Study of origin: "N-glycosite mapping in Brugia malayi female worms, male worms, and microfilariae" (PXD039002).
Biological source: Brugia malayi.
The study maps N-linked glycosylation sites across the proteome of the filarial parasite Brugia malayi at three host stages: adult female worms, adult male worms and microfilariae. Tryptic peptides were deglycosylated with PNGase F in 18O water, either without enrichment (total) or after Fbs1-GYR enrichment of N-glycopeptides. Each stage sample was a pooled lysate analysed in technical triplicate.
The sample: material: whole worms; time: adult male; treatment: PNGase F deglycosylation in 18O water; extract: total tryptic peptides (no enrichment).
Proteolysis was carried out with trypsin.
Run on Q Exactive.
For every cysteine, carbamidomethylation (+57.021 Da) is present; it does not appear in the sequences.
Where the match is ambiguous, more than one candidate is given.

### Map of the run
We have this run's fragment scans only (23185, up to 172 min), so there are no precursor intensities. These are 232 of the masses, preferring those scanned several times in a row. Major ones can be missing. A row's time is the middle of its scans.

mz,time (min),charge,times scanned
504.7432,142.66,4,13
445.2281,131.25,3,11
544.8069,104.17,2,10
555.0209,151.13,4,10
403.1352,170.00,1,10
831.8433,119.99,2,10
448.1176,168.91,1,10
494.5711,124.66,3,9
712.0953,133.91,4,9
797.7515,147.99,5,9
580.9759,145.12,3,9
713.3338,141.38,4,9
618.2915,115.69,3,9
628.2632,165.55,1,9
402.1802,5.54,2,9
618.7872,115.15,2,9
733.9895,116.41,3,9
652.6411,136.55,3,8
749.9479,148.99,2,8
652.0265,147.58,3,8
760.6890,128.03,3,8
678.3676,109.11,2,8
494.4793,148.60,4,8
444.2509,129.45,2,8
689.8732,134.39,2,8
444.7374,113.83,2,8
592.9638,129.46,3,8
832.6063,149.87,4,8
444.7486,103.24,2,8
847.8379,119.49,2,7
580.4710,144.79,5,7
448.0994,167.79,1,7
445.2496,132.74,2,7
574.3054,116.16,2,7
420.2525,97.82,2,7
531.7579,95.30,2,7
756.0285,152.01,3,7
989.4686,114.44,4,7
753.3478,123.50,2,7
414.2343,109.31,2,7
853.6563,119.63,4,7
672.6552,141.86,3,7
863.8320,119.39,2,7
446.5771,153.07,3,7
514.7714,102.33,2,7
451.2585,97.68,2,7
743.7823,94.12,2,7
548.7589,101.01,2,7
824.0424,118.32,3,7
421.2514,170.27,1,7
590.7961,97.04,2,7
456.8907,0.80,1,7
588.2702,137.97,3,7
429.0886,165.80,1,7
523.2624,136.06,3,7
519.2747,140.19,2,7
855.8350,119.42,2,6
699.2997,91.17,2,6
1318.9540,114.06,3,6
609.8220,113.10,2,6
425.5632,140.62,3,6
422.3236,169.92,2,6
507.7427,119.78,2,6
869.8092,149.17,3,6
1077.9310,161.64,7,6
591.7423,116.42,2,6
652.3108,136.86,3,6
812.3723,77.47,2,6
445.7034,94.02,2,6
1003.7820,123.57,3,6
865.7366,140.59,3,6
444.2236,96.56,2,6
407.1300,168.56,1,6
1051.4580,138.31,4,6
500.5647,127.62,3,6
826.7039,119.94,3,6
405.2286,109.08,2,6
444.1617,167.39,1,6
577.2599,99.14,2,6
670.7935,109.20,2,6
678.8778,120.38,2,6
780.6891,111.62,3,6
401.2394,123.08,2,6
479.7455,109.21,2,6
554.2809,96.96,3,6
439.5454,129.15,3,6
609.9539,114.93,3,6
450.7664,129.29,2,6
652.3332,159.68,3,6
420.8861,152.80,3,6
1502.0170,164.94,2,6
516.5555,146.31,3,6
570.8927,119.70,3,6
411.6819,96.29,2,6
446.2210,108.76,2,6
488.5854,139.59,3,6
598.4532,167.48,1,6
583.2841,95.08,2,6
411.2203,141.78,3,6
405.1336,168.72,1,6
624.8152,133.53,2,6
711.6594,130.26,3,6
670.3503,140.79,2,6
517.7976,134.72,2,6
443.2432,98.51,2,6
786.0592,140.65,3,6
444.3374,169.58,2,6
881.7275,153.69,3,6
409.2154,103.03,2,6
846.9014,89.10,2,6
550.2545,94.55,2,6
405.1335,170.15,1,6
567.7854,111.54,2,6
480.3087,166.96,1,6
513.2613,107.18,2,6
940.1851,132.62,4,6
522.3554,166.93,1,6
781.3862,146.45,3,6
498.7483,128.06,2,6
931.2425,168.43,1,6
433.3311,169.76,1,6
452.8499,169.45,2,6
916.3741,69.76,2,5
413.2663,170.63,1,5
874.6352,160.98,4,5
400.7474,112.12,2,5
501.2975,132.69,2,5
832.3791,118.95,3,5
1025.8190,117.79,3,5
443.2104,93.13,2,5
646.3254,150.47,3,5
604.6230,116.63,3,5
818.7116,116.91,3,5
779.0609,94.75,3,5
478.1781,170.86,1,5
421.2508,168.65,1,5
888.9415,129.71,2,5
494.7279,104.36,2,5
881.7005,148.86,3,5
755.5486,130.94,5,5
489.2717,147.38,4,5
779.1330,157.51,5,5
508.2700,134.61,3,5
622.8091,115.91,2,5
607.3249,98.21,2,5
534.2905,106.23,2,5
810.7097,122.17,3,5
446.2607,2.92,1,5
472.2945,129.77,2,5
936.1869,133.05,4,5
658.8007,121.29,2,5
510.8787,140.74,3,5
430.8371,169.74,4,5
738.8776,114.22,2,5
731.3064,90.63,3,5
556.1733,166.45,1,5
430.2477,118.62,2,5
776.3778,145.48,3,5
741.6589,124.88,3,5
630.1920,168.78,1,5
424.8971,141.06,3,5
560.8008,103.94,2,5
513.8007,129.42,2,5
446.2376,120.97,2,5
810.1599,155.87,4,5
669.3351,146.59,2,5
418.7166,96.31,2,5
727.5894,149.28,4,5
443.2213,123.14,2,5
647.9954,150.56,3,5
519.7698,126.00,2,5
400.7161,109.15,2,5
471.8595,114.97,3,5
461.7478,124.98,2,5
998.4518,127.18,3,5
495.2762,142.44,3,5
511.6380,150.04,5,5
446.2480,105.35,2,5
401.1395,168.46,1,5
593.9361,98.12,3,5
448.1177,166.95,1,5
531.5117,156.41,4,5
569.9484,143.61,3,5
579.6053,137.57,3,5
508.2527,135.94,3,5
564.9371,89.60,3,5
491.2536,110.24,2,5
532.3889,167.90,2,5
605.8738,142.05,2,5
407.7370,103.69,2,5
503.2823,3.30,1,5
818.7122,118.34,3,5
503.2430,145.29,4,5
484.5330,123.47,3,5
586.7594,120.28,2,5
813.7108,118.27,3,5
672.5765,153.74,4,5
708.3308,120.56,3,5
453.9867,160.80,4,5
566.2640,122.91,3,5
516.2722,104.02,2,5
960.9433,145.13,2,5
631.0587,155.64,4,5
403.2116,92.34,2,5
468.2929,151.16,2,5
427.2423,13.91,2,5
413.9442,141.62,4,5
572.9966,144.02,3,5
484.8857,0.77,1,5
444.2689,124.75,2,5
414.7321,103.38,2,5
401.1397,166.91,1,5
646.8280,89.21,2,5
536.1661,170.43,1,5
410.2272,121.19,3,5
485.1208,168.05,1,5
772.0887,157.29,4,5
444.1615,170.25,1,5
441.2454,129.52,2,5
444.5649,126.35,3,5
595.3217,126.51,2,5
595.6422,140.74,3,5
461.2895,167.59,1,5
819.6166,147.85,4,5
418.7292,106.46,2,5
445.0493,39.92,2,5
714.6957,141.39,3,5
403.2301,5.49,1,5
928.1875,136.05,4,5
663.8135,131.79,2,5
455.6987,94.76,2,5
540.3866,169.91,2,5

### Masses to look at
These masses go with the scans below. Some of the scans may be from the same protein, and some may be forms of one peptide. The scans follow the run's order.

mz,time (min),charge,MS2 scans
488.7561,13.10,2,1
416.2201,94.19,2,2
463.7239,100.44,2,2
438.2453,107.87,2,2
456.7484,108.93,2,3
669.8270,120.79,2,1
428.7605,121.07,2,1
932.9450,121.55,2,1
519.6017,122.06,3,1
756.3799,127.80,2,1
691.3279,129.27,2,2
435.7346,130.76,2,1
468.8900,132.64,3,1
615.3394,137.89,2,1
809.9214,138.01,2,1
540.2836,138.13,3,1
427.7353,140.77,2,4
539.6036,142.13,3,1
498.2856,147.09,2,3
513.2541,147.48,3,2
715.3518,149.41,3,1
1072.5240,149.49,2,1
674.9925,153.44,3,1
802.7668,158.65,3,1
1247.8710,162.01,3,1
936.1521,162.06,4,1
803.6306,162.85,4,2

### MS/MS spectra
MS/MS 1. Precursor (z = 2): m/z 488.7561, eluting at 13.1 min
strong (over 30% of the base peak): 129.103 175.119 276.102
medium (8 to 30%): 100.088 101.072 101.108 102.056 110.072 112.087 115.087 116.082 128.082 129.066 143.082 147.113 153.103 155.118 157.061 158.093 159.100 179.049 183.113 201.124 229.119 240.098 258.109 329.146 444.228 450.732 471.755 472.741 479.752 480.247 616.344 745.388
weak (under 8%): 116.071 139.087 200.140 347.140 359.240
Annotated peaks: none
Proposed sequence: no peptide assigned

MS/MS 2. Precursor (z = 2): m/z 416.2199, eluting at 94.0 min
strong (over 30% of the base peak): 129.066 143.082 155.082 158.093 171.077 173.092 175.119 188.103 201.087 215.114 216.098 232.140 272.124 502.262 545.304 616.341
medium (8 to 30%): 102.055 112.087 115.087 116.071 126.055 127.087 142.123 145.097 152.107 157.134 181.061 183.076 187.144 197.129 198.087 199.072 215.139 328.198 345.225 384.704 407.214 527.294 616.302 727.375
Annotated peaks:
m/z 102.055: imm(E)
m/z 112.087: imm(R-NH3)
m/z 145.097: int TA-CO
m/z 155.082: int TA-H2O
m/z 158.093: y1-NH3
m/z 173.092: int TA
m/z 175.119: y1
m/z 183.076: int AE-H2O
m/z 188.103: a2
m/z 198.087: b2-H2O
m/z 199.072: b2-NH3
m/z 201.087: int AE
m/z 215.114: y2-NH3
m/z 216.098: b2
m/z 232.140: y2
m/z 272.124: int AEA
m/z 328.198: y3-NH3
m/z 345.225: y3
m/z 407.214: p-H2O^2
m/z 527.294: y5-H2O
m/z 545.304: y5
m/z 616.341: y6
Proposed sequence: NTAEAIGR [85%]
Protein: Calcium-transporting ATPase (bma-sca-1, A0A0I9R347)

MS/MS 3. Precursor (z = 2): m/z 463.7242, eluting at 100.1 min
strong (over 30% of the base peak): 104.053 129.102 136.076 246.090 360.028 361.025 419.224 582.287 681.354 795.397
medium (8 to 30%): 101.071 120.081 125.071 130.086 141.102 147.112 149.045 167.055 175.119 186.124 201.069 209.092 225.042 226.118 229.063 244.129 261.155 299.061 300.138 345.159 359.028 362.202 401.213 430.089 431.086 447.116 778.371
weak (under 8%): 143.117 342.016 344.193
Annotated peaks:
m/z 104.053: imm(M)
m/z 129.102: y1-H2O
m/z 130.086: y1-NH3
m/z 136.076: imm(Y)
m/z 147.112: y1
m/z 229.063: b2-NH3
m/z 244.129: y2-NH3
m/z 246.090: b2
m/z 261.155: y2
m/z 344.193: y3-H2O
m/z 345.159: b3
m/z 362.202: y3
m/z 401.213: y4-H2O
m/z 419.224: y4
m/z 582.287: y5
m/z 681.354: y6
m/z 778.371: y7-NH3
m/z 795.397: y7
Proposed sequence: MNVYGTNK [99%]
Protein: Calcium-transporting ATPase (bma-sca-1, A0A0I9R347)

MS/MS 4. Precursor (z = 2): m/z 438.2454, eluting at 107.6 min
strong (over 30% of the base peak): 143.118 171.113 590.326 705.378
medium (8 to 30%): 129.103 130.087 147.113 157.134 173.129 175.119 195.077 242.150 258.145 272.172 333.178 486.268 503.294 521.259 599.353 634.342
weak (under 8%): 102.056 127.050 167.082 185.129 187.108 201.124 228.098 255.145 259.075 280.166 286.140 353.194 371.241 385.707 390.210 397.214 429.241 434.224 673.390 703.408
Annotated peaks:
m/z 102.056: imm(E)
m/z 129.103: y1-H2O
m/z 130.087: y1-NH3
m/z 143.118: a2
m/z 147.113: y1
m/z 157.134: int IA-CO
m/z 171.113: b2
m/z 173.129: int IS-CO
m/z 185.129: int IA
m/z 201.124: int IS
m/z 242.150: b3
m/z 258.145: y2-H2O
m/z 333.178: y3
m/z 353.194: y7^2
m/z 429.241: p-H2O^2
m/z 434.224: y4
m/z 521.259: y5
m/z 634.342: y6
m/z 705.378: y7
Proposed sequence: GIAISTGEK [99%]
Protein: Bm11095 (Bm11095, A0A0K0IQL5)

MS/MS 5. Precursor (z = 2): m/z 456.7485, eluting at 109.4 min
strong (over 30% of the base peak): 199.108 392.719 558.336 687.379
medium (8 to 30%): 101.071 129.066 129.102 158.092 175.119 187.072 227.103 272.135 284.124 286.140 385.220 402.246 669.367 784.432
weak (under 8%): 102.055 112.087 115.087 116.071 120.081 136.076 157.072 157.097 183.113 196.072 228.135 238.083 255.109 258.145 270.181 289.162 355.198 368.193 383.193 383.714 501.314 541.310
Annotated peaks:
m/z 101.071: a2
m/z 102.055: imm(E)
m/z 112.087: imm(R-NH3)
m/z 129.066: b2
m/z 129.102: int GV-CO
m/z 157.097: int GV
m/z 158.092: y1-NH3
m/z 175.119: y1
m/z 187.072: int EG
m/z 199.108: int PE-CO
m/z 227.103: int PE
m/z 228.135: int LN
m/z 270.181: int GVL
m/z 272.135: y2-NH3
m/z 284.124: int PEG
m/z 286.140: int EGV
m/z 289.162: y2
m/z 383.193: int PEGV
m/z 383.714: y7-H2O^2
m/z 385.220: y3-NH3
m/z 392.719: y7^2
m/z 402.246: y3
m/z 501.314: y4
m/z 541.310: y5-NH3
m/z 558.336: y5
m/z 669.367: y6-H2O
m/z 687.379: y6
m/z 784.432: y7
Proposed sequence: GAPEGVLNR [99%]
Protein: Calcium-transporting ATPase (bma-sca-1, A0A0I9R347)

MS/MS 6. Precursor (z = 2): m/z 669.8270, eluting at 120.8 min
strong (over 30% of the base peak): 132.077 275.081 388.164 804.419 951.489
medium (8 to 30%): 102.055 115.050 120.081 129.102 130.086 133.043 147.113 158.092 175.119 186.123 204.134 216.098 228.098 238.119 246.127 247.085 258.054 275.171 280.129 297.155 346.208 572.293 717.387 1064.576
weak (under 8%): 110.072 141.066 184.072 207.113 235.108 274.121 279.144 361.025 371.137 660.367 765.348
Annotated peaks:
m/z 120.081: imm(F)
m/z 129.102: y1-H2O
m/z 130.086: y1-NH3
m/z 133.043: imm(C(cam))
m/z 147.113: y1
m/z 186.123: y2-H2O
m/z 204.134: y2
m/z 207.113: int FS-CO
m/z 216.098: int TN
m/z 235.108: int FS
m/z 246.127: int CL-CO
m/z 247.085: a2
m/z 258.054: b2-NH3
m/z 274.121: int CL
m/z 275.081: b2
m/z 275.171: y3
m/z 346.208: y4
m/z 371.137: b3-NH3
m/z 388.164: b3
m/z 660.367: y7
m/z 717.387: y8
m/z 804.419: y9
m/z 951.489: y10
m/z 1064.576: y11
Proposed sequence: NCLFSGTNVAAGK [99%]
Protein: Calcium-transporting ATPase (bma-sca-1, A0A0I9R347)

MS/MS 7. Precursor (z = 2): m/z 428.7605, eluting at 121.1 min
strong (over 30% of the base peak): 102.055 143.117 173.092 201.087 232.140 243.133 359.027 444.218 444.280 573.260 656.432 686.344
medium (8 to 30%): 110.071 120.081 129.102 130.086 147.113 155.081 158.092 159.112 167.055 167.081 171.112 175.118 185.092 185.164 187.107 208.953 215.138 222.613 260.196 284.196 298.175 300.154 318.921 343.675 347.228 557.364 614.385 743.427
Annotated peaks:
m/z 102.055: imm(E)
m/z 129.102: y1-H2O
m/z 130.086: y1-NH3
m/z 147.113: y1
m/z 173.092: a2
m/z 201.087: b2
m/z 260.196: y2
m/z 298.175: int IPS
m/z 300.154: b3
m/z 347.228: y3
m/z 444.280: y4
m/z 557.364: y5
m/z 656.432: y6
Proposed sequence: AEVIPSIK [99%]
Protein: Calcium-transporting ATPase (bma-sca-1, A0A0I9R347)
Further peaks fit a co-eluting peptide: GLLEPDGR (2+), giving b2 171.112, y1 175.118, y2 232.140, b3 284.196, y4 444.218, y5 573.260, y6 686.344

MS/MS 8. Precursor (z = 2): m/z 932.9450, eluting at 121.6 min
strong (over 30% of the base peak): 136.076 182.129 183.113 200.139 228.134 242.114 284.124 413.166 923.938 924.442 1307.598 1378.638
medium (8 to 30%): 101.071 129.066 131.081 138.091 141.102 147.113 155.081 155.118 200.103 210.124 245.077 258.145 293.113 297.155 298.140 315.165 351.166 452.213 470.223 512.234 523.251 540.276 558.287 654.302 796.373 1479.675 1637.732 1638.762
Annotated peaks:
m/z 101.071: a1
m/z 136.076: imm(Y)
m/z 147.113: y1
m/z 200.139: a2
m/z 210.124: b2-H2O
m/z 228.134: b2
m/z 245.077: int DE
m/z 258.145: y2-H2O
m/z 284.124: int PAD
m/z 293.113: int YE
m/z 297.155: b3-H2O
m/z 298.140: b3-NH3
m/z 315.165: b3
m/z 413.166: int PADE
m/z 470.223: b5-NH3
m/z 512.234: int PADEV
m/z 540.276: b6-H2O
m/z 558.287: b6
m/z 654.302: y11^2
m/z 796.373: y6
m/z 923.938: p-H2O^2
m/z 924.442: p-H2O^2 isotope
m/z 1307.598: y11
m/z 1378.638: y12
m/z 1479.675: y13
Proposed sequence: QVSATAPADEVYEEVEK [90%]
Protein: UMP-CMP kinase (Bm3965, A0A7I4KHF0)

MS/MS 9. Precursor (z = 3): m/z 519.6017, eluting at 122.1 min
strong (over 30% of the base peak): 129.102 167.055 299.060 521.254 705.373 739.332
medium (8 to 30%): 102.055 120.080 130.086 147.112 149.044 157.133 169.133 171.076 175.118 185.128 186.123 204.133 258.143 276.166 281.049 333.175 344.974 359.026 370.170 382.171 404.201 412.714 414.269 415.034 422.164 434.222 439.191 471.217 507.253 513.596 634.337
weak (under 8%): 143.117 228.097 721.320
Compared with scan 4, the neutral mass is about 681.31 Da heavier. Recurring here: scan 4's y1, y3, y4, y5, y6 and y7.
Annotated peaks:
m/z 102.055: imm(E)
m/z 129.102: y1-H2O
m/z 130.086: y1-NH3
m/z 147.112: y1
m/z 258.143: y2-H2O
m/z 333.175: y3
m/z 370.170: b8^2
m/z 382.171: int P[+15.9949]GPN
m/z 434.222: y4
m/z 439.191: int P[+15.9949]GPNG
m/z 471.217: b5
m/z 513.596: p-H2O^3
m/z 521.254: y5
m/z 634.337: y6
m/z 705.373: y7
m/z 721.320: b8-H2O
m/z 739.332: b8
Proposed sequence: DGKP[+15.9949]GPNGIAISTGEK [70%]
Protein: Bm11095 (Bm11095, A0A0K0IQL5), if the peptide is right

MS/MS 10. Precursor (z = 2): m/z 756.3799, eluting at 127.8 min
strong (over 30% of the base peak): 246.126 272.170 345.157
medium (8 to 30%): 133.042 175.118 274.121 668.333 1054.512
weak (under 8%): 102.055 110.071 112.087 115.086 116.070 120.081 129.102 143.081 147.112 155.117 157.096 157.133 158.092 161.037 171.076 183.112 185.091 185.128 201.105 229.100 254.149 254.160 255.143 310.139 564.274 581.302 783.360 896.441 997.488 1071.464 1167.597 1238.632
Annotated peaks:
m/z 112.087: imm(R-NH3)
m/z 133.042: a1
m/z 157.096: int SP-CO
m/z 157.133: int LA-CO
m/z 158.092: y1-NH3
m/z 175.118: y1
m/z 185.091: int SP
m/z 185.128: int LA
m/z 246.126: a2
m/z 254.160: y2-H2O
m/z 255.143: y2-NH3
m/z 272.170: y2
m/z 274.121: b2
m/z 310.139: int PPD
m/z 345.157: b3
m/z 564.274: y5-NH3
m/z 581.302: y5
m/z 668.333: y6
m/z 783.360: y7
m/z 896.441: y8
m/z 997.488: y9
m/z 1054.512: y10
m/z 1167.597: y11
m/z 1238.632: y12
Proposed sequence: CLALGTIDSPPDPR [99%]
Protein: Calcium-transporting ATPase (bma-sca-1, A0A0I9R347)

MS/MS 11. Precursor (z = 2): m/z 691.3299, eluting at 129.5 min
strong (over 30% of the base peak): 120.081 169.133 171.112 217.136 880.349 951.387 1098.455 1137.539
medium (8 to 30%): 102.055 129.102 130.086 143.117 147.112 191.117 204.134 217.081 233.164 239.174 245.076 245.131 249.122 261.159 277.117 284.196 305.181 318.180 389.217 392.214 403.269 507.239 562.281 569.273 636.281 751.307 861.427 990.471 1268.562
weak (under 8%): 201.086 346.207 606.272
Annotated peaks:
m/z 102.055: imm(E)
m/z 120.081: imm(F)
m/z 129.102: y1-H2O
m/z 130.086: y1-NH3
m/z 143.117: a2
m/z 147.112: y1
m/z 171.112: b2
m/z 201.086: int AE
m/z 204.134: y2
m/z 217.081: int ED-CO
m/z 233.164: int LF-CO
m/z 245.076: int ED
m/z 261.159: int LF
m/z 284.196: b3
m/z 305.181: y3
m/z 318.180: int GLF
m/z 389.217: int GLFA
m/z 392.214: y4
m/z 507.239: y5
m/z 606.272: y11^2
m/z 636.281: y6
m/z 751.307: y7
m/z 880.349: y8
m/z 951.387: y9
m/z 1098.455: y10
m/z 1268.562: y12
Proposed sequence: IGLFAEDEDSTGK [99%]
Protein: Calcium-transporting ATPase (bma-sca-1, A0A0I9R347)
Further peaks fit a co-eluting peptide: IMFEGELSEAQK (2+), giving b2 245.131, y3 346.207, y5 562.281, y8 861.427, y9 990.471, y10 1137.539

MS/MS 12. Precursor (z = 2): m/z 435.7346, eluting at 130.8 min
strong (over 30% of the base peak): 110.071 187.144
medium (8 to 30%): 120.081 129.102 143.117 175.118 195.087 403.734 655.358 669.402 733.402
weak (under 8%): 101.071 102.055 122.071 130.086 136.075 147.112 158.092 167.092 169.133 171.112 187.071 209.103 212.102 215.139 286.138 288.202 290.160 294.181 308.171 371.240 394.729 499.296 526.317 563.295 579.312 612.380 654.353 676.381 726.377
Annotated peaks:
m/z 101.071: imm(Q)
m/z 110.071: imm(H)
m/z 143.117: int GI-CO
m/z 158.092: y1-NH3
m/z 167.092: a2
m/z 171.112: int GI
m/z 175.118: y1
m/z 195.087: b2
m/z 288.202: y2
m/z 290.160: b3-H2O
m/z 308.171: b3
m/z 371.240: y3-CH4SO
m/z 403.734: p-CH4SO^2
m/z 499.296: y4-CH4SO
m/z 563.295: y4
m/z 612.380: y5-CH4SO
m/z 669.402: y6-CH4SO
m/z 676.381: y5
m/z 733.402: y6
Proposed sequence: HGIQM[+15.9949]IR [99%]
Protein: Calcium-transporting ATPase (bma-sca-1, A0A0I9R347)

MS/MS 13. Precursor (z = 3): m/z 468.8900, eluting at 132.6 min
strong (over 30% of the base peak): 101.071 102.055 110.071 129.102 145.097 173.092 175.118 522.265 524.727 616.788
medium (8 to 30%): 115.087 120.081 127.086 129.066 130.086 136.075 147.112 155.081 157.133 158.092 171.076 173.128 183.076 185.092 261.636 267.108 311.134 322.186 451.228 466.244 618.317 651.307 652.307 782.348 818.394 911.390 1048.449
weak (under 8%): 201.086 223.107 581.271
Annotated peaks:
m/z 102.055: imm(E)
m/z 110.071: imm(H)
m/z 136.075: imm(Y)
m/z 145.097: a2
m/z 155.081: b2-H2O
m/z 158.092: y1-NH3
m/z 173.092: b2
m/z 175.118: y1
m/z 185.092: int PS
m/z 261.636: y4^2
m/z 267.108: int HE
m/z 322.186: int AIH
m/z 451.228: int AIHE
m/z 522.265: y4
m/z 524.727: y8^2
m/z 581.271: y9^2
m/z 616.788: y10^2
m/z 651.307: y5
m/z 652.307: y11^2
m/z 782.348: y6
m/z 911.390: y7
m/z 1048.449: y8
Proposed sequence: TAAIHEMEPSYR [99%]
Protein: Bm11095 (Bm11095, A0A0K0IQL5)

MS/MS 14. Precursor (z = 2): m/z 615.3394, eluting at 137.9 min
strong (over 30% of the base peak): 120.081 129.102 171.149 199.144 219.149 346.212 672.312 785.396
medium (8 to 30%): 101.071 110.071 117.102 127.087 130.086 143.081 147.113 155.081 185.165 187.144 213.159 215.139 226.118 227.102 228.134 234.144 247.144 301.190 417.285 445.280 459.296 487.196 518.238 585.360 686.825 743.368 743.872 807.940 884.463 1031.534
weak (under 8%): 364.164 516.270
Annotated peaks:
m/z 120.081: imm(F)
m/z 127.087: int GP-CO
m/z 129.102: y1-H2O
m/z 130.086: y1-NH3
m/z 147.113: y1
m/z 155.081: int GP
m/z 171.149: a2
m/z 185.165: int VL-CO
m/z 199.144: b2
m/z 213.159: int VL
m/z 219.149: int VF-CO
m/z 247.144: int VF
m/z 346.212: b3
m/z 364.164: y3
m/z 417.285: a4
m/z 445.280: b4
m/z 459.296: int VFVL
m/z 516.270: y10^2
m/z 518.238: y5
m/z 672.312: y7
m/z 785.396: y8
m/z 884.463: y9
m/z 1031.534: y10
Proposed sequence: VVFVLGPPGCGK [99%]
Protein: UMP-CMP kinase (Bm3965, A0A7I4KHF0)

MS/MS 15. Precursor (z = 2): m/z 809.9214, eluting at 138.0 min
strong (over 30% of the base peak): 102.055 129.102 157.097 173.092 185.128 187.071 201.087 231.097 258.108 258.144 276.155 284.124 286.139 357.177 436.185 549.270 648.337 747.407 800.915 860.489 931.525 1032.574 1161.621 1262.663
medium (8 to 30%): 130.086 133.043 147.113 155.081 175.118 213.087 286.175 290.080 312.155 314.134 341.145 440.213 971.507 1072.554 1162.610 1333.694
Annotated peaks:
m/z 102.055: imm(E)
m/z 129.102: a2
m/z 130.086: y1-NH3
m/z 133.043: imm(C(cam))
m/z 147.113: y1
m/z 155.081: int AT-H2O
m/z 157.097: b2
m/z 173.092: int AT
m/z 185.128: int AL
m/z 187.071: int GE
m/z 201.087: int EA
m/z 213.087: int TE-H2O
m/z 231.097: int TE
m/z 258.108: int GEA
m/z 258.144: a3
m/z 276.155: y2
m/z 286.139: b3
m/z 286.175: int TAL
m/z 290.080: int CE
m/z 357.177: b4
m/z 436.185: y3
m/z 440.213: b5-H2O
m/z 549.270: y4
m/z 648.337: y5
m/z 747.407: y6
m/z 800.915: p-H2O^2
m/z 860.489: y7
m/z 931.525: y8
m/z 971.507: b10
m/z 1032.574: y9
m/z 1161.621: y10
m/z 1262.663: y11
m/z 1333.694: y12
Proposed sequence: VGEATETALVVLCEK [99%]
Protein: Calcium-transporting ATPase (bma-sca-1, A0A0I9R347)

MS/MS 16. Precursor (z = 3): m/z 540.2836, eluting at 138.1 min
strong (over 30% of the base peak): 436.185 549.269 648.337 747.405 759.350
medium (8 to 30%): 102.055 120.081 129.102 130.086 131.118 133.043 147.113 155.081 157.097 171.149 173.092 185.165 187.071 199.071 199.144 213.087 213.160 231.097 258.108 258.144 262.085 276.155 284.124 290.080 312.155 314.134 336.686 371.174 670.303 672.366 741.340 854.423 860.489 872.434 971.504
Same neutral mass as scan 15, in a different charge state and at about the same time. Recurring here: that scan's b10, y1, y2, y3, y4, y5, y6 and y7.
Annotated peaks:
m/z 102.055: imm(E)
m/z 129.102: a2
m/z 130.086: y1-NH3
m/z 133.043: imm(C(cam))
m/z 147.113: y1
m/z 155.081: int AT-H2O
m/z 157.097: b2
m/z 171.149: int VV-CO
m/z 173.092: int AT
m/z 185.165: int LV-CO
m/z 187.071: int GE
m/z 199.144: int VV
m/z 213.087: int TE-H2O
m/z 213.160: int LV
m/z 231.097: int TE
m/z 258.108: int GEA
m/z 258.144: a3
m/z 262.085: int CE-CO
m/z 276.155: y2
m/z 290.080: int CE
m/z 436.185: y3
m/z 549.269: y4
m/z 648.337: y5
m/z 670.303: b7-H2O
m/z 741.340: b8-H2O
m/z 747.405: y6
m/z 759.350: b8
m/z 854.423: b9-H2O
m/z 860.489: y7
m/z 872.434: b9
m/z 971.504: b10
Proposed sequence: VGEATETALVVLCEK [99%]
Protein: Calcium-transporting ATPase (bma-sca-1, A0A0I9R347)

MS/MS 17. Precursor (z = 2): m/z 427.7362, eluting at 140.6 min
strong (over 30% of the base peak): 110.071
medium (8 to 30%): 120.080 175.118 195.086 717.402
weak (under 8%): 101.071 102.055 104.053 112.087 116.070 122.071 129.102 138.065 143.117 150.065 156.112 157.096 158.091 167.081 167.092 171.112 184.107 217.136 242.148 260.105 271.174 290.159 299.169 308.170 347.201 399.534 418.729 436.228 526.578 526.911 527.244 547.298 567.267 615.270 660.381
Compared with scan 12, the neutral mass is about 16.00 Da lighter. Shared peaks include that scan's b2, b3 and y1. Shifted by that mass: that scan's y4 to 547.298, y5 to 660.381, y6 to 717.402.
Annotated peaks:
m/z 101.071: imm(Q)
m/z 104.053: imm(M)
m/z 110.071: imm(H)
m/z 112.087: imm(R-NH3)
m/z 143.117: int GI-CO
m/z 158.091: y1-NH3
m/z 167.092: a2
m/z 171.112: int GI
m/z 175.118: y1
m/z 195.086: b2
m/z 242.148: int IQ
m/z 260.105: int QM
m/z 271.174: y2-NH3
m/z 290.159: b3-H2O
m/z 299.169: int GIQ
m/z 308.170: b3
m/z 418.729: p-H2O^2
m/z 436.228: b4
m/z 547.298: y4
m/z 567.267: b5
m/z 660.381: y5
m/z 717.402: y6
Proposed sequence: HGIQMIR [99%]
Protein: Calcium-transporting ATPase (bma-sca-1, A0A0I9R347)

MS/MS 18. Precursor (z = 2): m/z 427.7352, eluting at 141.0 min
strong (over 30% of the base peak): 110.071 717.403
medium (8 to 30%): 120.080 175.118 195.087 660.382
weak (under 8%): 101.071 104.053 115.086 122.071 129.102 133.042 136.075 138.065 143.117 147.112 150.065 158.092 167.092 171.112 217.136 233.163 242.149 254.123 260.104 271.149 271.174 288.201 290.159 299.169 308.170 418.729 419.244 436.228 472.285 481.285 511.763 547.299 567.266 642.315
The same precursor as scan 17 and at about the same time. Recurring here: scan 17's b2, b3, b4, b5, y1, y4, y5 and y6.
Annotated peaks:
m/z 101.071: imm(Q)
m/z 104.053: imm(M)
m/z 110.071: imm(H)
m/z 143.117: int GI-CO
m/z 158.092: y1-NH3
m/z 167.092: a2
m/z 171.112: int GI
m/z 175.118: y1
m/z 195.087: b2
m/z 242.149: int IQ
m/z 260.104: int QM
m/z 271.174: y2-NH3
m/z 288.201: y2
m/z 290.159: b3-H2O
m/z 299.169: int GIQ
m/z 308.170: b3
m/z 418.729: p-H2O^2
m/z 419.244: y3
m/z 436.228: b4
m/z 547.299: y4
m/z 567.266: b5
m/z 660.382: y5
m/z 717.403: y6
Proposed sequence: HGIQMIR [99%]
Protein: Calcium-transporting ATPase (bma-sca-1, A0A0I9R347)

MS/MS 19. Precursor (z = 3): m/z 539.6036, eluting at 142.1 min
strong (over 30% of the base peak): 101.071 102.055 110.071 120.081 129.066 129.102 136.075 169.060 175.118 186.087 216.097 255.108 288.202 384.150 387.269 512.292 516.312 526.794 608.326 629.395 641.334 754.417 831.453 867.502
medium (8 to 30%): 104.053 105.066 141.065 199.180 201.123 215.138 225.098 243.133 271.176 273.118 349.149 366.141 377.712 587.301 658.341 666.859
Annotated peaks:
m/z 101.071: imm(Q)
m/z 102.055: a1
m/z 110.071: imm(H)
m/z 136.075: imm(Y)
m/z 169.060: b2-H2O
m/z 175.118: y1
m/z 186.087: int GQ
m/z 215.138: int IE-CO
m/z 216.097: int SQ
m/z 225.098: int SH
m/z 243.133: int IE
m/z 255.108: int GSQ-H2O
m/z 271.176: y2-NH3
m/z 273.118: int GSQ
m/z 288.202: y2
m/z 349.149: int QYG
m/z 377.712: y6^2
m/z 384.150: b4-H2O
m/z 512.292: y4
m/z 526.794: y9^2
m/z 608.326: y10^2
m/z 641.334: y5
m/z 754.417: y6
m/z 867.502: y7
Proposed sequence: EGSQYGQIIESHIR [99%]
Protein: UMP-CMP kinase (Bm3965, A0A7I4KHF0)

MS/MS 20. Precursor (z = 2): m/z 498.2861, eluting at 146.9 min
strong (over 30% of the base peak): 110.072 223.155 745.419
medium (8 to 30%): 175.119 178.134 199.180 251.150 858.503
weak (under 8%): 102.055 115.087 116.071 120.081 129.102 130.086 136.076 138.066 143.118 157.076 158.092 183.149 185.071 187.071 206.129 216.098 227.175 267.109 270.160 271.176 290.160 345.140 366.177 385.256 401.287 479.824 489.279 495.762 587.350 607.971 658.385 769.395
Annotated peaks:
m/z 102.055: imm(E)
m/z 110.072: imm(H)
m/z 158.092: y1-NH3
m/z 175.119: y1
m/z 187.071: int GE
m/z 199.180: int LL-CO
m/z 216.098: int SAG
m/z 223.155: a2
m/z 227.175: int LL
m/z 251.150: b2
m/z 271.176: y2-NH3
m/z 345.140: int SAGE
m/z 401.287: y3
m/z 489.279: p-H2O^2
m/z 587.350: y5
m/z 658.385: y6
m/z 745.419: y7
m/z 858.503: y8
Proposed sequence: HLSAGELLR [99%]
Protein: UMP-CMP kinase (Bm3965, A0A7I4KHF0)

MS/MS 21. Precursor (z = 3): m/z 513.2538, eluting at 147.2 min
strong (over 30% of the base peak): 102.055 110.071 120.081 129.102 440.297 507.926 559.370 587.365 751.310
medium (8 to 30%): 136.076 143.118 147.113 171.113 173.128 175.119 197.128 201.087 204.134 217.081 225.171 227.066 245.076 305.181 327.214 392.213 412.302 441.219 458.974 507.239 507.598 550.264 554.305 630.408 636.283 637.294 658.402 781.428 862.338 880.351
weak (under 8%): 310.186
Compared with scan 11, the neutral mass is about 156.09 Da heavier. Recurring here: scan 11's y1, y2, y3, y4, y5, y6, y7 and y8. Shifted by that mass: scan 11's b2 to 327.214 (b3 here), b3 to 440.297 (b4 here).
Annotated peaks:
m/z 102.055: imm(E)
m/z 120.081: imm(F)
m/z 129.102: y1-H2O
m/z 143.118: int IG-CO
m/z 147.113: y1
m/z 171.113: int IG
m/z 201.087: int AE
m/z 204.134: y2
m/z 217.081: int ED-CO
m/z 227.066: int ED-H2O
m/z 245.076: int ED
m/z 305.181: y3
m/z 310.186: b3-NH3
m/z 327.214: b3
m/z 392.213: y4
m/z 412.302: a4
m/z 440.297: b4
m/z 507.239: y5
m/z 559.370: a5
m/z 587.365: b5
m/z 630.408: a6
m/z 636.283: y6
m/z 658.402: b6
m/z 751.310: y7
m/z 862.338: y8-H2O
m/z 880.351: y8
Proposed sequence: RIGLFAEDEDSTGK [99%]
Protein: Calcium-transporting ATPase (bma-sca-1, A0A0I9R347)

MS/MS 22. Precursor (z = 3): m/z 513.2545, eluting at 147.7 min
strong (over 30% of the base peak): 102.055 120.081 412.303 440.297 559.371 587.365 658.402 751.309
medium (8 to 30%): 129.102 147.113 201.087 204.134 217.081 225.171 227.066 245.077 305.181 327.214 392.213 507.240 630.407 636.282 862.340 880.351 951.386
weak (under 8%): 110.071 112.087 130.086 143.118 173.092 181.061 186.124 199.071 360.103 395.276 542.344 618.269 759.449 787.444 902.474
Same precursor as scan 21. The peaks in common include that scan's y1, y2, y3, y4, y5, y6, y7 and y8.
Annotated peaks:
m/z 102.055: imm(E)
m/z 112.087: imm(R-NH3)
m/z 120.081: imm(F)
m/z 129.102: y1-H2O
m/z 130.086: y1-NH3
m/z 147.113: y1
m/z 173.092: int AE-CO
m/z 186.124: y2-H2O
m/z 201.087: int AE
m/z 204.134: y2
m/z 217.081: int ED-CO
m/z 227.066: int ED-H2O
m/z 245.077: int ED
m/z 305.181: y3
m/z 327.214: b3
m/z 360.103: int DED
m/z 392.213: y4
m/z 412.303: a4
m/z 440.297: b4
m/z 507.240: y5
m/z 559.371: a5
m/z 587.365: b5
m/z 618.269: y6-H2O
m/z 630.407: a6
m/z 636.282: y6
m/z 658.402: b6
m/z 751.309: y7
m/z 759.449: a7
m/z 787.444: b7
m/z 862.340: y8-H2O
m/z 880.351: y8
m/z 902.474: b8
m/z 951.386: y9
Proposed sequence: RIGLFAEDEDSTGK [99%]
Protein: Calcium-transporting ATPase (bma-sca-1, A0A0I9R347)

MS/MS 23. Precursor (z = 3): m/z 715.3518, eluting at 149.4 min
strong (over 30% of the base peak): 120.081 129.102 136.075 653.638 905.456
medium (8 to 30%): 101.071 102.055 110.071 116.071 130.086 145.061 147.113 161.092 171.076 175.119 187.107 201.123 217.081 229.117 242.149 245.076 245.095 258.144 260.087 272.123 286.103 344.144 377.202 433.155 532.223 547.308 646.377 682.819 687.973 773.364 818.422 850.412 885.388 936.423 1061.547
Annotated peaks:
m/z 101.071: imm(Q)
m/z 102.055: imm(E)
m/z 120.081: imm(F)
m/z 129.102: y1-H2O
m/z 130.086: y1-NH3
m/z 136.075: imm(Y)
m/z 145.061: int SG
m/z 147.113: y1
m/z 161.092: a2
m/z 171.076: b2-H2O
m/z 187.107: int VS
m/z 201.123: int EV-CO
m/z 217.081: int TD
m/z 229.117: int EV
m/z 242.149: int LQ
m/z 245.076: int DE
m/z 258.144: y2-H2O
m/z 260.087: int SGD
m/z 272.123: int GDV
m/z 286.103: b3-H2O
m/z 344.144: int DEV
m/z 377.202: y3
m/z 433.155: b4
m/z 532.223: b5
m/z 547.308: y5
m/z 646.377: y6
m/z 773.364: b7
m/z 818.422: y8
m/z 905.456: y9
m/z 936.423: b8
m/z 1061.547: y11
Proposed sequence: STDEVLQYFGVSGDVGLTEK [99%]
Protein: Calcium-transporting ATPase (bma-sca-1, A0A0I9R347)

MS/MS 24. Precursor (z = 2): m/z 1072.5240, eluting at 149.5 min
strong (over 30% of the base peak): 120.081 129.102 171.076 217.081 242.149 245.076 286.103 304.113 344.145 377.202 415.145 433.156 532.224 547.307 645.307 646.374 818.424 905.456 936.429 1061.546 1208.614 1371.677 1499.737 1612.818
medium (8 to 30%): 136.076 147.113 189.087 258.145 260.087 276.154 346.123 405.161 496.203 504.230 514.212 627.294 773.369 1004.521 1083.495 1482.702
Same neutral mass as scan 23, in a different charge state and at about the same time. Recurring here: scan 23's b8, y1, y3, y5, y6, y8, y9 and y11.
Annotated peaks:
m/z 120.081: imm(F)
m/z 129.102: y1-H2O
m/z 136.076: imm(Y)
m/z 147.113: y1
m/z 171.076: b2-H2O
m/z 189.087: b2
m/z 217.081: int TD
m/z 242.149: int LQ
m/z 245.076: int DE
m/z 258.145: y2-H2O
m/z 260.087: int SGD
m/z 276.154: y2
m/z 286.103: b3-H2O
m/z 304.113: b3
m/z 344.145: int DEV
m/z 346.123: int TDE
m/z 377.202: y3
m/z 405.161: a4
m/z 415.145: b4-H2O
m/z 433.156: b4
m/z 504.230: a5
m/z 514.212: b5-H2O
m/z 532.224: b5
m/z 547.307: y5
m/z 627.294: b6-H2O
m/z 645.307: b6
m/z 646.374: y6
m/z 773.369: b7
m/z 818.424: y8
m/z 905.456: y9
m/z 936.429: b8
m/z 1004.521: y10
m/z 1061.546: y11
m/z 1083.495: b9
m/z 1208.614: y12
m/z 1371.677: y13
m/z 1482.702: y14-NH3
m/z 1499.737: y14
m/z 1612.818: y15
Proposed sequence: STDEVLQYFGVSGDVGLTEK [99%]
Protein: Calcium-transporting ATPase (bma-sca-1, A0A0I9R347)

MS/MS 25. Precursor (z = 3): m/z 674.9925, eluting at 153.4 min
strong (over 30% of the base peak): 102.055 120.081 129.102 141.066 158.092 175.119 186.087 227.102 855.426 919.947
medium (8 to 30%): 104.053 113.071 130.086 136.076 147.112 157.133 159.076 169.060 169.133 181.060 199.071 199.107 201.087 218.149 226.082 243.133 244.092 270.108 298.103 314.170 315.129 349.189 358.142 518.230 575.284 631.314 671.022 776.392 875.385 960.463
Annotated peaks:
m/z 102.055: imm(E)
m/z 104.053: imm(M)
m/z 129.102: y1-H2O
m/z 130.086: y1-NH3
m/z 136.076: imm(Y)
m/z 147.112: y1
m/z 158.092: a2
m/z 169.060: b2-NH3
m/z 186.087: b2
m/z 218.149: y2
m/z 298.103: b3-NH3
m/z 314.170: int AIE
m/z 315.129: b3
m/z 349.189: y3
m/z 358.142: int PEM
m/z 575.284: y5
Proposed sequence: NAESAIEALKEYEPEMAK [90%]
Protein: Calcium-transporting ATPase (bma-sca-1, A0A0I9R347)

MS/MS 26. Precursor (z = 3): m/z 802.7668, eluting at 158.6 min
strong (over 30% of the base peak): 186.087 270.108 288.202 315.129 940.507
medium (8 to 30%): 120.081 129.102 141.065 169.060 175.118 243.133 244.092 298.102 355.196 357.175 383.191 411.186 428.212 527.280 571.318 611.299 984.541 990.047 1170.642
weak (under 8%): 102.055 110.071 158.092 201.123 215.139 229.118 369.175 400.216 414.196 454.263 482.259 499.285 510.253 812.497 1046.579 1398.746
Annotated peaks:
m/z 102.055: imm(E)
m/z 158.092: a2
m/z 169.060: b2-NH3
m/z 175.118: y1
m/z 186.087: b2
m/z 201.123: int DI-CO
m/z 215.139: int EL-CO
m/z 229.118: int DI
m/z 243.133: int EL
m/z 244.092: int NE
m/z 270.108: int PGD
m/z 288.202: y2
m/z 298.102: b3-NH3
m/z 315.129: b3
m/z 357.175: int NEL
m/z 369.175: int VPGD
m/z 383.191: int PGDI
m/z 400.216: a4
m/z 411.186: b4-NH3
m/z 428.212: b4
m/z 454.263: int DKIP
m/z 482.259: int PGDIV
m/z 499.285: a5
m/z 510.253: b5-NH3
m/z 527.280: b5
m/z 571.318: y5
m/z 611.299: int PGDIVE
m/z 812.497: y7
m/z 940.507: y18^2
m/z 984.541: y9
m/z 990.047: y19^2
m/z 1046.579: y20^2
m/z 1170.642: y11
m/z 1398.746: y13
Proposed sequence: ANELVPGDIVEVSVGDKIPADLR [99%]
Protein: Calcium-transporting ATPase (bma-sca-1, A0A0I9R347)

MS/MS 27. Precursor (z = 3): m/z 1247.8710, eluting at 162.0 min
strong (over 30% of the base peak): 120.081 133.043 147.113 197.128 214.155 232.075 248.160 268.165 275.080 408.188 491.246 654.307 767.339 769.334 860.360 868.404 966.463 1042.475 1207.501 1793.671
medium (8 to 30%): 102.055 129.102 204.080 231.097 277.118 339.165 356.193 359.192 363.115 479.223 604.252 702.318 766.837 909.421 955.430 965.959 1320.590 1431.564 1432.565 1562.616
Annotated peaks:
m/z 102.055: imm(E)
m/z 120.081: imm(F)
m/z 129.102: y1-H2O
m/z 133.043: imm(C(cam))
m/z 147.113: y1
m/z 204.080: int CA-CO
m/z 214.155: a2
m/z 231.097: int TE
m/z 232.075: int CA
m/z 248.160: y2
m/z 275.080: int NC
m/z 277.118: int EF
m/z 339.165: b3-NH3
m/z 356.193: b3
m/z 359.192: y3-H2O
m/z 363.115: int CAM
m/z 491.246: y4
m/z 654.307: y5
m/z 769.334: y6
m/z 860.360: b8
m/z 868.404: y7
m/z 955.430: y8
m/z 1042.475: y9
m/z 1207.501: b11
m/z 1320.590: b12
m/z 1431.564: y12
m/z 1432.565: y12 isotope
m/z 1562.616: y13
m/z 1793.671: y15
Proposed sequence: QINCASGEFEALTELATICAMCNDSSVDYNETK [90%]
Protein: Calcium-transporting ATPase (bma-sca-1, A0A0I9R347)

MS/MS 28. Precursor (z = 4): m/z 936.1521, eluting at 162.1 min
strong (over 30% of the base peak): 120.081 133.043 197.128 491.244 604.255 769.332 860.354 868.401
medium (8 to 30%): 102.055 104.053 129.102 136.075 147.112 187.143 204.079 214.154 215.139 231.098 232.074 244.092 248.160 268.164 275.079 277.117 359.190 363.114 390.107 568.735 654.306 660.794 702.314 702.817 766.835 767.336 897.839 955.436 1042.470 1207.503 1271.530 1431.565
Same neutral mass as scan 27, in a different charge state and at about the same time. Shared peaks include scan 27's y2, y4, y5, y6, y7, y8, y9 and y12.
Annotated peaks:
m/z 102.055: imm(E)
m/z 104.053: imm(M)
m/z 120.081: imm(F)
m/z 129.102: y1-H2O
m/z 133.043: imm(C(cam))
m/z 136.075: imm(Y)
m/z 147.112: y1
m/z 187.143: int LT-CO
m/z 197.128: int LT-H2O
m/z 204.079: int CA-CO
m/z 214.154: a2
m/z 215.139: int LT
m/z 231.098: int TE
m/z 232.074: int CA
m/z 244.092: int NE
m/z 248.160: y2
m/z 275.079: int NC
m/z 277.117: int EF
m/z 359.190: y3-H2O
m/z 363.114: int CAM
m/z 390.107: int CND
m/z 491.244: y4
m/z 654.306: y5
m/z 769.332: y6
m/z 860.354: b8
m/z 868.401: y7
m/z 955.436: y8
m/z 1042.470: y9
m/z 1207.503: b11
m/z 1271.530: y11
m/z 1431.565: y12
Proposed sequence: QINCASGEFEALTELATICAMCNDSSVDYNETK [90%]
Protein: Calcium-transporting ATPase (bma-sca-1, A0A0I9R347)

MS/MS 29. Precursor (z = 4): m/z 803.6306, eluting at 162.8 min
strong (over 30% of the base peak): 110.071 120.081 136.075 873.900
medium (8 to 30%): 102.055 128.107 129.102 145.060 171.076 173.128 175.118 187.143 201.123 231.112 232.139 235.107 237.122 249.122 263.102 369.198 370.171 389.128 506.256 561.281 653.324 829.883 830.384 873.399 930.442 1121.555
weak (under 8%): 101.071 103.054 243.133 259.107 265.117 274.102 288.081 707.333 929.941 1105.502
Annotated peaks:
m/z 101.071: imm(Q)
m/z 102.055: imm(E)
m/z 110.071: imm(H)
m/z 120.081: imm(F)
m/z 136.075: imm(Y)
m/z 145.060: int SG
m/z 173.128: a2
m/z 175.118: y1
m/z 201.123: b2
m/z 231.112: int FT-H2O
m/z 232.139: y2
m/z 235.107: int DF-CO
m/z 237.122: int TY-CO
m/z 243.133: int LE
m/z 249.122: int FT
m/z 263.102: int DF
m/z 265.117: int TY
m/z 274.102: int TGD
m/z 288.081: int GDD
m/z 369.198: y3
m/z 370.171: int PSGQ
m/z 389.128: int TGDD
m/z 506.256: y4
m/z 561.281: y10^2
m/z 653.324: y5
m/z 707.333: y12^2
m/z 829.883: y15^2
m/z 830.384: y15^2 isotope
m/z 873.399: y16^2
m/z 873.900: y16^2 isotope
m/z 929.941: y17^2
m/z 930.442: y17^2 isotope
m/z 1105.502: b10
m/z 1121.555: y10
Proposed sequence: VTGDDIDFLEFTISGSTYEPSGQVFHHGR [90%]
Protein: Calcium-transporting ATPase (bma-sca-1, A0A0I9R347)

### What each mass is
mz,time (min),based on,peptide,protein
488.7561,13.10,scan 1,unknown,-
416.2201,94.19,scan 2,NTAEAIGR,bma-sca-1
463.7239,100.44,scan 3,MNVYGTNK,bma-sca-1
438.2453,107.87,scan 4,GIAISTGEK,Bm11095 (A0A0K0IQL5)
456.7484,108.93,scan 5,GAPEGVLNR,bma-sca-1
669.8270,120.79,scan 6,NCLFSGTNVAAGK,bma-sca-1
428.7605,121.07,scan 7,AEVIPSIK,bma-sca-1
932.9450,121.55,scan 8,QVSATAPADEVYEEVEK,UMP-CMP kinase (A0A7I4KHF0)
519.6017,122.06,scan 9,DGKP[+15.9949]GPNGIAISTGEK (uncertain),"Bm11095 (A0A0K0IQL5), if the peptide is right"
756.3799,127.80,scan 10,CLALGTIDSPPDPR,bma-sca-1
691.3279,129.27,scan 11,IGLFAEDEDSTGK,bma-sca-1
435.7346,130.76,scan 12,HGIQM[+15.9949]IR,bma-sca-1
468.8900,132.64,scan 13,TAAIHEMEPSYR,Bm11095 (A0A0K0IQL5)
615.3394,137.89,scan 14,VVFVLGPPGCGK,UMP-CMP kinase (A0A7I4KHF0)
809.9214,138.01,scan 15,VGEATETALVVLCEK,bma-sca-1
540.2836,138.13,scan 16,VGEATETALVVLCEK,bma-sca-1
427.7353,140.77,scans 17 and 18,HGIQMIR,bma-sca-1
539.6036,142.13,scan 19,EGSQYGQIIESHIR,UMP-CMP kinase (A0A7I4KHF0)
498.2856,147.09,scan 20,HLSAGELLR,UMP-CMP kinase (A0A7I4KHF0)
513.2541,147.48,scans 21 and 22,RIGLFAEDEDSTGK,bma-sca-1
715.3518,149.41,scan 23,STDEVLQYFGVSGDVGLTEK,bma-sca-1
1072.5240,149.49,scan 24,STDEVLQYFGVSGDVGLTEK,bma-sca-1
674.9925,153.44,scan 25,NAESAIEALKEYEPEMAK,bma-sca-1
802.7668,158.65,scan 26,ANELVPGDIVEVSVGDKIPADLR,bma-sca-1
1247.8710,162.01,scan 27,QINCASGEFEALTELATICAMCNDSSVDYNETK,bma-sca-1
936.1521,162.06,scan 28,QINCASGEFEALTELATICAMCNDSSVDYNETK,bma-sca-1
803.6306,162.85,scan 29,VTGDDIDFLEFTISGSTYEPSGQVFHHGR,bma-sca-1

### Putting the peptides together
- Scans 2, 3, 5, 6, 7, 10, 11, 12, 15, 16, 17, 18, 21, 22, 23, 24, 25, 26, 27, 28 and 29: 15 peptides of Calcium-transporting ATPase (bma-sca-1, A0A0I9R347). These scans cover residues 8-27, 114-131, 138-167, 209-221, 375-436, 442-464, 518-526, 563-576, 607-614 and 632-653 of its 1065 residues.
- Scans 4 and 13: 2 peptides of Bm11095 (Bm11095, A0A0K0IQL5). These scans cover residues 129-137 and 288-299 of its 326 residues. Scan 9 may belong here too.
- Scans 8, 14, 19 and 20: 4 peptides of UMP-CMP kinase (Bm3965, A0A7I4KHF0). These scans cover residues 10-21, 36-44, 50-63 and 206-222 of its 229 residues.